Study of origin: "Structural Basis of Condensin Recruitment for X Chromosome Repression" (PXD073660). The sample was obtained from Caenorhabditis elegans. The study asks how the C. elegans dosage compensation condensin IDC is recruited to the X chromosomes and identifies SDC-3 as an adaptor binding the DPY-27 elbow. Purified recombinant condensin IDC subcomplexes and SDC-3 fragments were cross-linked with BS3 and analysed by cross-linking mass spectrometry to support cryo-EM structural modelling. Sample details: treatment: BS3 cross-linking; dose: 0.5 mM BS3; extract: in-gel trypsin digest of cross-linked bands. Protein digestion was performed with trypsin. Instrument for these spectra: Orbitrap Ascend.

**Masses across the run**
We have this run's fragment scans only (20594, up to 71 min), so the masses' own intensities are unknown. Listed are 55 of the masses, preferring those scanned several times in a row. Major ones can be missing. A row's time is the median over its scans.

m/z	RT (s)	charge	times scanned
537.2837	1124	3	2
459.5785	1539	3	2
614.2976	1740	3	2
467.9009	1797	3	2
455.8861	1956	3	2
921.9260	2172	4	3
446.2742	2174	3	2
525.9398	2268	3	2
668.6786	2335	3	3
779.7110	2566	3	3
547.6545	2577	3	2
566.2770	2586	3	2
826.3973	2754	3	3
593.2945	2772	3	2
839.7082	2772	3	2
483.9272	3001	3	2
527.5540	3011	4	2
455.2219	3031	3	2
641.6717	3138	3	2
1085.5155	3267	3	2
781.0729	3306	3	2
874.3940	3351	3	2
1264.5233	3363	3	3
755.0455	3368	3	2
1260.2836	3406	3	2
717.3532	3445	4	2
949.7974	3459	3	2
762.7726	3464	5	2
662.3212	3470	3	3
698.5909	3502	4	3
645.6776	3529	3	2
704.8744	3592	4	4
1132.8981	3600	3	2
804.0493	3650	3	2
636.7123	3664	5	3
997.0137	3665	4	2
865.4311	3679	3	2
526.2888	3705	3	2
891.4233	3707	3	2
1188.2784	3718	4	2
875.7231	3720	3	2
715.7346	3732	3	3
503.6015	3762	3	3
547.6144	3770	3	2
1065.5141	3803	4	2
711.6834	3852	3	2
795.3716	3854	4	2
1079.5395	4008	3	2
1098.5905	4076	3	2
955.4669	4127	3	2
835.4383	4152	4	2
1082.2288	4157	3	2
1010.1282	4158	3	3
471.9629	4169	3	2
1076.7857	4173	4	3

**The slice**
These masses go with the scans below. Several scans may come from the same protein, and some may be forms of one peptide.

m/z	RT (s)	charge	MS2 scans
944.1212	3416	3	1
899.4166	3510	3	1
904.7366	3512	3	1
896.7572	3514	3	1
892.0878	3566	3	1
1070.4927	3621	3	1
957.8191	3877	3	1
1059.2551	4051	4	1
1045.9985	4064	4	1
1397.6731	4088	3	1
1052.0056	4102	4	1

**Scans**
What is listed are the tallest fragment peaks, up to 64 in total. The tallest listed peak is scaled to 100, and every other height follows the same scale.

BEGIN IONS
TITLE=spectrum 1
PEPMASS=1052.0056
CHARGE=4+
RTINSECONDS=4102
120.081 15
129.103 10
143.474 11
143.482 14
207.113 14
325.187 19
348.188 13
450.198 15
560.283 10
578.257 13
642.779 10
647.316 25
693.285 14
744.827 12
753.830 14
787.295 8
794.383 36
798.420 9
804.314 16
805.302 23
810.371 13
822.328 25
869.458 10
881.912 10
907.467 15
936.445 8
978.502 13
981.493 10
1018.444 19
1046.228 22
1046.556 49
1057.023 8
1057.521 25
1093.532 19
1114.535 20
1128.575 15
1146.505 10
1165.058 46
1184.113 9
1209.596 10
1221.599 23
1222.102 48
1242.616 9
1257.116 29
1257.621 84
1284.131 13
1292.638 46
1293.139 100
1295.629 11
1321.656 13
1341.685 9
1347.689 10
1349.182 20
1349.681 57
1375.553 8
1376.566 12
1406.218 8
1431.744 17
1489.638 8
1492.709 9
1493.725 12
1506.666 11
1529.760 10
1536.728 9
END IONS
Hits:
1. SFNTQDEPVQC[Carbamidomethyl]SLIAALTDIQIEHGDQVDALFSWNSK[Formyl] (25%)
2. SFNTQDEPVQC[Carbamidomethyl]SLIAALTDIQIEHGDQVDALFS[Formyl]WNSK (5%)
3. SFNTQDEPVQC[Carbamidomethyl]SLIAALT[Formyl]DIQIEHGDQVDALFSWNSK (5%)
4. none of these (65%)
The site of the modification is ambiguous.
Ions assigned under the best match: b7 = 822.328; b7-NH3 = 805.302; b9 = 1018.444; b7-H2O = 804.314; b4 = 450.198; Imm-F = 120.081; a2 = 207.113; b6 = 693.285; b5 = 578.257; b12-H2O isotope = 1376.566; b13 = 1506.666; b10 = 1146.505; b13-NH3 = 1489.638; b12-H2O = 1375.553

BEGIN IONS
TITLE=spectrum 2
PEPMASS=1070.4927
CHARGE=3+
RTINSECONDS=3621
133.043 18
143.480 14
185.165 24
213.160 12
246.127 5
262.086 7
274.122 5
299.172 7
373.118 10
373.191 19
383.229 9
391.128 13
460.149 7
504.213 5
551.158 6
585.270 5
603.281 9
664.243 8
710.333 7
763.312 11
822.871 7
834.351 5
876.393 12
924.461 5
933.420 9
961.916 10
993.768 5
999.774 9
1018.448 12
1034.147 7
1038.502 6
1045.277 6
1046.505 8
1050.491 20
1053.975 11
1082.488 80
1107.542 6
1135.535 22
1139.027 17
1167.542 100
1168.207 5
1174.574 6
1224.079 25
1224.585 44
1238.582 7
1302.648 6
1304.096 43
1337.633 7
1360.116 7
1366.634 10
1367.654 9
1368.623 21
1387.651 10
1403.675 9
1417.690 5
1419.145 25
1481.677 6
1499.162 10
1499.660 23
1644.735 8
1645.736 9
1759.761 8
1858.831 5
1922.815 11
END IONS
Hits:
1. VLC[Carbamidomethyl]TEC[Carbamidomethyl]IGIGAIYDYDQAENTLREM[Oxidation]MK (50%)
2. VLC[Carbamidomethyl]TEC[Carbamidomethyl]IGIGAIYDYDQAENTLREMM[Oxidation]K (45%)
The site of the modification is ambiguous.
Ions assigned under the best match: y9 = 1167.542; y18++ = 1082.488; y21++ isotope = 1224.585; y22++ = 1304.096; y24++ = 1419.145; y21++ = 1224.079; a2 = 185.165; y25++ isotope = 1499.660; y23++ = 1368.623; y18-CH4SO++ = 1050.491; b3 = 373.191; Imm-C(cam) = 133.043; y19++ = 1139.027; internal C[Carbamidomethyl]TE = 391.128; y16++ = 1018.448; b2 = 213.160; b7 = 876.393; y15 = 1922.815; y17++ = 1053.975; b6 = 763.312; y11 = 1366.634; y15++ = 961.916; internal C[Carbamidomethyl]TE-H2O = 373.118; y25++ = 1499.162; b8 = 933.420; b5 = 603.281; y13 isotope = 1645.736; y25+++ = 999.774; y13 = 1644.735; b9 = 1046.505; y14 = 1759.761; y13++ = 822.871; internal GIGA = 299.172; y10 = 1238.582; y23-NH3++ = 1360.116; internal C[Carbamidomethyl]T = 262.086; y5 = 710.333; y11-CH4SO = 1302.648; y12 = 1481.677; b11 = 1174.574; y8 = 1038.502; internal C[Carbamidomethyl]TEC[Carbamidomethyl] = 551.158; internal LC[Carbamidomethyl]-CO = 246.127; b5-H2O = 585.270; internal LC[Carbamidomethyl]TE = 504.213; y15-CH4SO = 1858.831; internal LC[Carbamidomethyl] = 274.122; y7 = 924.461

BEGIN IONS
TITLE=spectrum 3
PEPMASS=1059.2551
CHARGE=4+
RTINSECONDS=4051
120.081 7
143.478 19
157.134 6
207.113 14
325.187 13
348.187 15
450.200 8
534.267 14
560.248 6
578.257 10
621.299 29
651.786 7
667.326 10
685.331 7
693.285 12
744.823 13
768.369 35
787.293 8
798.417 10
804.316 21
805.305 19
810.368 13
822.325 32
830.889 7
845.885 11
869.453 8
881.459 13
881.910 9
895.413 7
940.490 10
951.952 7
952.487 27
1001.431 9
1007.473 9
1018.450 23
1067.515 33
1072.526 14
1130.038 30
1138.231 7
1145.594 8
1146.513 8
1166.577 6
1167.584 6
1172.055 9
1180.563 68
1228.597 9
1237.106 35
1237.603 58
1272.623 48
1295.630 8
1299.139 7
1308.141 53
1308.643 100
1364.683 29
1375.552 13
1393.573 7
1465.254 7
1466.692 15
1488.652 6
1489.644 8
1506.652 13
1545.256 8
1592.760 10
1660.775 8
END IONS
Hits:
1. SFNTQDEPVQC[Carbamidomethyl]SLIAALTDIQIEH[Carbamidomethyl]GDQVDALFSWNSK (70%)
2. SFNTQDEPVQC[Carbamidomethyl]SLIAALTDIQIEHGD[Carbamidomethyl]QVDALFSWNSK (5%)
3. none of these (25%)
The site of the modification is ambiguous.
Ions assigned under the best match: y23++ isotope = 1308.643; y20++ = 1180.563; y21++ isotope = 1237.603; y23++ = 1308.141; y22++ = 1272.623; y21++ = 1237.106; y6 = 768.369; y9 = 1067.515; b7 = 822.325; y19++ = 1130.038; y24++ = 1364.683; y5 = 621.299; y8 = 952.487; b9 = 1018.450; b7-H2O = 804.316; b7-NH3 = 805.305; y3 = 348.187; y13 = 1466.692; a2 = 207.113; y18++ = 1072.526; y4 = 534.267; b13 = 1506.652; internal PVQ = 325.187; b12-H2O = 1375.552; y7 = 881.459; b6 = 693.285; b5 = 578.257; y21-NH3++ = 1228.597; y17-NH3++ = 1007.473; y20-NH3++ = 1172.055; b10 = 1146.513; b13-H2O isotope = 1489.644; y14 = 1660.775; b4 = 450.200; y23-H2O++ = 1299.139; y14++ = 830.889; Imm-F = 120.081; b12 = 1393.573; y16++ = 951.952; internal PVQC[Carbamidomethyl]SL = 685.331; y15++ = 895.413; y30+++ = 1138.231; y10 isotope = 1167.584; b5-H2O = 560.248; y10 = 1166.577; b13-H2O = 1488.652

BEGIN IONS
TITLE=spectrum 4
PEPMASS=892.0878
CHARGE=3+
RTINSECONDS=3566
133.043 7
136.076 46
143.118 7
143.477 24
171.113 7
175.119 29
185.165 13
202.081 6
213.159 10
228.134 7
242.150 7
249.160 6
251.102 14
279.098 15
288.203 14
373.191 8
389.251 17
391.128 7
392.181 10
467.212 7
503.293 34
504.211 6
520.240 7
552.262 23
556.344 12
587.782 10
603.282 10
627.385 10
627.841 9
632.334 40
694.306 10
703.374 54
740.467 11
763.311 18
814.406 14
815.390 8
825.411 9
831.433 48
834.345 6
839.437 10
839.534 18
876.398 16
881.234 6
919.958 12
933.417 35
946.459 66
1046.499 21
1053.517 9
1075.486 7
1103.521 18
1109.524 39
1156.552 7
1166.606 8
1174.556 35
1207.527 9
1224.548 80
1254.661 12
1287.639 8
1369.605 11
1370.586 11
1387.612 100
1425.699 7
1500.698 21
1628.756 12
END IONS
Hits:
1. VLC[Carbamidomethyl]TEC[Carbamidomethyl]IGIGAIYDYDQAENTLR (99%)
Ions assigned: y11 = 1387.612; y10 = 1224.548; y8 = 946.459; y6 = 703.374; y7 = 831.433; Imm-Y = 136.076; y5 = 632.334; y9 = 1109.524; b11 = 1174.556; b8 = 933.417; y4 = 503.293; y1 = 175.119; y12 = 1500.698; b9 = 1046.499; b6 = 763.311; b10 = 1103.521; y3 = 389.251; b7 = 876.398; internal YD = 279.098; y2 = 288.203; y7-NH3 = 814.406; internal YD-CO = 251.102; a2 = 185.165; y14 = 1628.756; y11-NH3 = 1370.586; y11-H2O = 1369.605; y11++ = 694.306; internal IYD = 392.181; b2 = 213.159; b5 = 603.282; y10-NH3 = 1207.527; b3 = 373.191; b12 = 1287.639; b11-H2O = 1156.552; internal GIG = 228.134; Imm-C(cam) = 133.043; internal C[Carbamidomethyl]TE = 391.128; internal IG = 171.113; internal IG-CO = 143.118; internal IGA = 242.150; internal LC[Carbamidomethyl]TE = 504.211

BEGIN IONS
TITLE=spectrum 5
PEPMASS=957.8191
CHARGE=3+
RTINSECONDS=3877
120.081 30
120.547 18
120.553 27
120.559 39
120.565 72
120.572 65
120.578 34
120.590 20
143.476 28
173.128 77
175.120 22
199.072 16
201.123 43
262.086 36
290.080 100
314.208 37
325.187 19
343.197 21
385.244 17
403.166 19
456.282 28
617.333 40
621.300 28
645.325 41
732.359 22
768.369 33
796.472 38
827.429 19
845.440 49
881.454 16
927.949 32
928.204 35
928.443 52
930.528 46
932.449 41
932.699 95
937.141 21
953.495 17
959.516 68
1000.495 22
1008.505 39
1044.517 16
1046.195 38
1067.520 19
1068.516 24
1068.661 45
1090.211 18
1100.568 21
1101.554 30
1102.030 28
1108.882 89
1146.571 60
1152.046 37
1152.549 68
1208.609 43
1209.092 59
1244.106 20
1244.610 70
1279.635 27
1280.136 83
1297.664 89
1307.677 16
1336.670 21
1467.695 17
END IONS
Hits:
1. SLIAALTDIQIEHGDQVDALFSWNSK (90%)
Ions assigned: a2 = 173.128; y20++ isotope = 1152.549; y21++ = 1208.609; b2 = 201.123; y20++ = 1152.046; b3 = 314.208; y6 = 768.369; Imm-F = 120.081; b5 = 456.282; y5 = 621.300; y23++ = 1279.635; y9 isotope = 1068.516; y22++ = 1244.106; y9 = 1067.520; b4 = 385.244; y7 = 881.454

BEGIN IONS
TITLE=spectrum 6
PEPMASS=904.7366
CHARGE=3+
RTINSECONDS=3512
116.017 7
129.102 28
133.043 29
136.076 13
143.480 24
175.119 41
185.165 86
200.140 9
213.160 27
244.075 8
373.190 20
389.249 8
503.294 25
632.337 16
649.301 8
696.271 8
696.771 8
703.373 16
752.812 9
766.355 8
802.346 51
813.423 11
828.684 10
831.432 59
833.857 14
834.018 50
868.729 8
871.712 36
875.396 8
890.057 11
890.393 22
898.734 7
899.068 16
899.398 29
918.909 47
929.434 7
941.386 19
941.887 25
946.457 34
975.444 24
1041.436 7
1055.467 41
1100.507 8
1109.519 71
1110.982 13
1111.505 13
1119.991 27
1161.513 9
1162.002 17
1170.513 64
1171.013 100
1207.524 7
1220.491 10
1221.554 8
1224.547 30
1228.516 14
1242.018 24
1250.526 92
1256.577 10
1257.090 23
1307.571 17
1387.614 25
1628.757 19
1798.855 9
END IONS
Hits: not identified

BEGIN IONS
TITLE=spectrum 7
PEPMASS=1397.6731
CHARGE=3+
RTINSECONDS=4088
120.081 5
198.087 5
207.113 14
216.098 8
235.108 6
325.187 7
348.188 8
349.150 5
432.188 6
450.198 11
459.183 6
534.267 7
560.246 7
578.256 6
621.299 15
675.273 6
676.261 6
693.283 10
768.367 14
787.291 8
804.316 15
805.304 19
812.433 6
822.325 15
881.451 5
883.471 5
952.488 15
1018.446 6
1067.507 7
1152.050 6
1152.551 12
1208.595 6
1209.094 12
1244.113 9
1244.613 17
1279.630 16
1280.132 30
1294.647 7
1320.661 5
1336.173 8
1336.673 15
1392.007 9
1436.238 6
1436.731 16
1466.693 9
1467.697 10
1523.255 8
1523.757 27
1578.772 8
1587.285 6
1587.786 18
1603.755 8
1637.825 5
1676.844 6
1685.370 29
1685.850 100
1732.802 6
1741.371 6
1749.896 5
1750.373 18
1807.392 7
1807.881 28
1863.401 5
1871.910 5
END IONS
Compared with scan 5, the neutral mass is about 1319.56 Da heavier. The peaks in common include scan 5's y5, y6, y7, y9, y20++, y21++, y22++ and y23++.
Hits:
1. SFNTQDEPVQC[Propionamide]SLIAALTDIQIEHGDQVDALFSWNSK (90%)
Ions assigned: y23++ isotope = 1280.132; y27++ isotope = 1523.757; b7-NH3 = 805.304; y28++ isotope = 1587.786; y22++ isotope = 1244.613; y26++ isotope = 1436.731; y23++ = 1279.630; y8 = 952.488; y5 = 621.299; b7 = 822.325; b7-H2O = 804.316; y24++ isotope = 1336.673; y6 = 768.367; a2 = 207.113; y20++ isotope = 1152.551; y21++ isotope = 1209.094; b4 = 450.198; b6 = 693.283; y13 isotope = 1467.697; y13 = 1466.693; y22++ = 1244.113; precursor-NH3+++ = 1392.007; internal NT = 216.098; y27++ = 1523.255; y28-NH3++ = 1578.772; y14 = 1603.755; y3 = 348.188; y24++ = 1336.173; b5-H2O = 560.246; y9 = 1067.507; y32++ = 1807.392; y11 = 1294.647; internal PVQ = 325.187; y4 = 534.267; internal NTQD = 459.183; y20++ = 1152.050; b5 = 578.256; y26++ = 1436.238; y21++ = 1208.595; y30-NH3++ = 1676.844; b2 = 235.108; y15 = 1732.802; b4-H2O = 432.188; b6-NH3 = 676.261; b9 = 1018.446; y28++ = 1587.285; b6-H2O = 675.273; internal NT-H2O = 198.087; b3 = 349.150; Imm-F = 120.081; y7 = 881.451

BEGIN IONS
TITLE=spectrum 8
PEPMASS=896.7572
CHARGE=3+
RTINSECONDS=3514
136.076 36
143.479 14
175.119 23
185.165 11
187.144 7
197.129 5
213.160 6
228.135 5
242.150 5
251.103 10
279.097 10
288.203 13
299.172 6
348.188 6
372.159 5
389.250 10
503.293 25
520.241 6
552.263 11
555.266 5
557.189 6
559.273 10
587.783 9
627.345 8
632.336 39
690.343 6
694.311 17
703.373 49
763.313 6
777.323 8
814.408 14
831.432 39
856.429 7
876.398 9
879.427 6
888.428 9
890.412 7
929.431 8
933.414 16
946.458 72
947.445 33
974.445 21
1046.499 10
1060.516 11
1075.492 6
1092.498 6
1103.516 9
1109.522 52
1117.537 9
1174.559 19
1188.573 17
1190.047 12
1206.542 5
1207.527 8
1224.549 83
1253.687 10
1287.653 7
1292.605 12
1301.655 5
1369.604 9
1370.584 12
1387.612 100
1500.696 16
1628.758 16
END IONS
Relative to scan 4, this peptide measures about 14.01 Da heavier. The peaks in common include scan 4's y7, y8, y9, y10, y11, y11++, y12 and y14. Shifted by that mass: that scan's b6 to 777.323, b7 to 890.412, b9 to 1060.516, b10 to 1117.537, b11 to 1188.573.
Hits:
1. VLC[Carbamidomethyl]TEC[Propionamide]IGIGAIYDYDQAENTLR (70%)
2. none of these (30%)
Ions assigned: y11 = 1387.612; y10 = 1224.549; y8 = 946.458; y9 = 1109.522; y6 = 703.373; y5 = 632.336; y7 = 831.432; Imm-Y = 136.076; y4 = 503.293; y1 = 175.119; b11 = 1188.573; y11++ = 694.311; y14 = 1628.758; y12 = 1500.696; y7-NH3 = 814.408; y2 = 288.203; y11-NH3 = 1370.584; a2 = 185.165; b9 = 1060.516; internal YD-CO = 251.103; y3 = 389.250; internal YD = 279.097; y11-H2O = 1369.604; b10 = 1117.537; y10-NH3 = 1207.527; b6 = 777.323; b7 = 890.412; internal GIGA = 299.172; b2 = 213.160; y9-NH3 = 1092.498; internal YDYD = 557.189; internal IGA = 242.150; internal GIG = 228.135; y9++ = 555.266; b12 = 1301.655; y10-H2O = 1206.542

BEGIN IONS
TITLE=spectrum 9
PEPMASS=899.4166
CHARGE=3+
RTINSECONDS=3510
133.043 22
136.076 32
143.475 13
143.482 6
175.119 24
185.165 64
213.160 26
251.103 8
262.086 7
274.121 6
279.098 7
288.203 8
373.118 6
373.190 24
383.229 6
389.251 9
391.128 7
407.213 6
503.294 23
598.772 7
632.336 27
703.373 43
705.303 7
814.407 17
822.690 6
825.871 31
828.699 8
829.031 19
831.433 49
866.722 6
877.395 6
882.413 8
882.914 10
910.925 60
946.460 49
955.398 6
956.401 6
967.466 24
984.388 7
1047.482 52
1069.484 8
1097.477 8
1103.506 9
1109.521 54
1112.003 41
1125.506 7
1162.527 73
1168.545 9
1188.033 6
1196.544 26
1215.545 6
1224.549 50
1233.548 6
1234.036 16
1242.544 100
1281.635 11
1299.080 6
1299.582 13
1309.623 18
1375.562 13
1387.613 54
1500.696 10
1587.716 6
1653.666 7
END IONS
Hits: not identified

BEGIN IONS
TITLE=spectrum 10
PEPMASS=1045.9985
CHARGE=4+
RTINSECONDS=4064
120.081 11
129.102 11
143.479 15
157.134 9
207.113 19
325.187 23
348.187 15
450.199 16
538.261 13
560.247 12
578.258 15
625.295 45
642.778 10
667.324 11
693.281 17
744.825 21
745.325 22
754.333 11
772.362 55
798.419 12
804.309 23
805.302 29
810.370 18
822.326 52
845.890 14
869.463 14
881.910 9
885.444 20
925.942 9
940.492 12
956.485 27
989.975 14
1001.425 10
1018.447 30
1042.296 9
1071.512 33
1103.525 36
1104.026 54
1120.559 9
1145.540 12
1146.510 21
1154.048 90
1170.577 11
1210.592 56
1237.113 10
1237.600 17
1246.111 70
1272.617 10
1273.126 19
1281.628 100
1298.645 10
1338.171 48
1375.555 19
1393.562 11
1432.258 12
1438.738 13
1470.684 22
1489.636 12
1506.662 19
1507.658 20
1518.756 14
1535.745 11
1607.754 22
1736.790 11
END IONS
Compared with scan 7, this peptide measures about 10.03 Da lighter. Shared peaks include that scan's b4, b5, b6, b7, b9 and y3.
Hits:
1. SFNTQDEPVQC[Carbamidomethyl]SLIAALTDIQIEHGDQVDALFSW[Trp->Kynurenin]NSK (90%)
Ions assigned: y23++ = 1281.628; y20++ = 1154.048; y22++ = 1246.111; y21++ = 1210.592; y6 = 772.362; y19++ isotope = 1104.026; b7 = 822.326; y24++ = 1338.171; y5 = 625.295; y19++ = 1103.525; y9 = 1071.512; b9 = 1018.447; b7-NH3 = 805.302; y8 = 956.485; b7-H2O = 804.309; internal PVQ = 325.187; y13 = 1470.684; y14 = 1607.754; b10 = 1146.510; y7 = 885.444; b13 isotope = 1507.658; b13 = 1506.662; a2 = 207.113; y23-NH3++ = 1273.126; b12-H2O = 1375.555; b6 = 693.281; y22-NH3++ = 1237.600; b4 = 450.199; y3 = 348.187; b5 = 578.258; y4 = 538.261; b5-H2O = 560.247; b13-NH3 = 1489.636; y20-NH3++ = 1145.540; y10 = 1170.577; b12 = 1393.562; y15 = 1736.790; y1-H2O = 129.102; Imm-F = 120.081; y23-H2O++ = 1272.617; y11 = 1298.645; b9-NH3 = 1001.425; y22-H2O++ = 1237.113; y30+++ = 1120.559

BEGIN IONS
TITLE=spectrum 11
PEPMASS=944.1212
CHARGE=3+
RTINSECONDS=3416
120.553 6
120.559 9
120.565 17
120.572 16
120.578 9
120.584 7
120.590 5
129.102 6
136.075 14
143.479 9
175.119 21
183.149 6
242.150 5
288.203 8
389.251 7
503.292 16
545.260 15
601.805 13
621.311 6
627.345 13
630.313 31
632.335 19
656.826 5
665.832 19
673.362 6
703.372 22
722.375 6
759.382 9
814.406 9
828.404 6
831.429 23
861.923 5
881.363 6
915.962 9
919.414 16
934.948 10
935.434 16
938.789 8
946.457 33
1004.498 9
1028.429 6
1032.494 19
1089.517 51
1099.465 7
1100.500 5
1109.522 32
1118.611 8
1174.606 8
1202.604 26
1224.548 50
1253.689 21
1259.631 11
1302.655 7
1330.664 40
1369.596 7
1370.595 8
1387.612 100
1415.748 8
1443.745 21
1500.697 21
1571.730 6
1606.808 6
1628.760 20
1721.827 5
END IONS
Relative to scan 4, this peptide measures about 156.10 Da heavier. Recurring here: scan 4's y6, y7, y8, y9, y10, y11, y12 and y14. Moved by the same mass: scan 4's b5 to 759.382 (b6 here), b6 to 919.414 (b7 here), b7 to 1032.494 (b8 here), b8 to 1089.517 (b9 here), b9 to 1202.604 (b10 here).
Hits:
1. RVLC[Carbamidomethyl]TEC[Carbamidomethyl]IGIGAIYDYDQAENTLR (99%)
Ions assigned: y11 = 1387.612; b9 = 1089.517; y10 = 1224.548; b12 = 1330.664; y8 = 946.457; y9 = 1109.522; b11++ = 630.313; b10 = 1202.604; y7 = 831.429; y6 = 703.372; y12 = 1500.697; y1 = 175.119; b13 = 1443.745; y14 = 1628.760; b8 = 1032.494; y5 = 632.335; b12++ = 665.832; b7 = 919.414; y4 = 503.292; b9++ = 545.260; Imm-Y = 136.075; b10++ = 601.805; b11 = 1259.631; a8 = 1004.498; b6 = 759.382; y7-NH3 = 814.406; a10 = 1174.606; a13 = 1415.748; y2 = 288.203; y11-NH3 = 1370.595; y3 = 389.251; y11-H2O = 1369.596; y13 = 1571.730; b11-H2O++ = 621.311; b14 = 1606.808; b13++ = 722.375; b15 = 1721.827; internal IGA = 242.150; b12-H2O++ = 656.826

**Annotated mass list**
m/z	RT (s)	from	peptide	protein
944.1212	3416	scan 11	RVLC[Carbamidomethyl]TEC[Carbamidomethyl]IGIGAIYDYDQAENTLR	capg-1
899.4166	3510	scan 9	no label	-
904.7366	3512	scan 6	no label	-
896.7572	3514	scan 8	VLC[Carbamidomethyl]TEC[Propionamide]IGIGAIYDYDQAENTLR (uncertain)	capg-1, if the peptide is right
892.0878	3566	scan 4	VLC[Carbamidomethyl]TEC[Carbamidomethyl]IGIGAIYDYDQAENTLR	capg-1
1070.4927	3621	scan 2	VLC[Carbamidomethyl]TEC[Carbamidomethyl]IGIGAIYDYDQAENTLREM[Oxidation]MK (site uncertain)	capg-1
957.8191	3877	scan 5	SLIAALTDIQIEHGDQVDALFSWNSK	capg-1
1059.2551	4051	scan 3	SFNTQDEPVQC[Carbamidomethyl]SLIAALTDIQIEH[Carbamidomethyl]GDQVDALFSWNSK (uncertain)	capg-1, if the peptide is right
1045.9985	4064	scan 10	SFNTQDEPVQC[Carbamidomethyl]SLIAALTDIQIEHGDQVDALFSW[Trp->Kynurenin]NSK	capg-1
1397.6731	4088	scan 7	SFNTQDEPVQC[Propionamide]SLIAALTDIQIEHGDQVDALFSWNSK	capg-1
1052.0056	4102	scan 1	SFNTQDEPVQC[Carbamidomethyl]SLIAALTDIQIEHGDQVDALFSWNSK[Formyl] (only a guess)	capg-1, if the peptide is right

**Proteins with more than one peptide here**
- Scans 2, 4, 5, 7, 10 and 11: 5 peptides of Condensin complex subunit capg-1 (capg-1, G5EFJ4). These scans cover residues 734-798 of its 1153 residues. Scans 1, 3 and 8 may belong here too.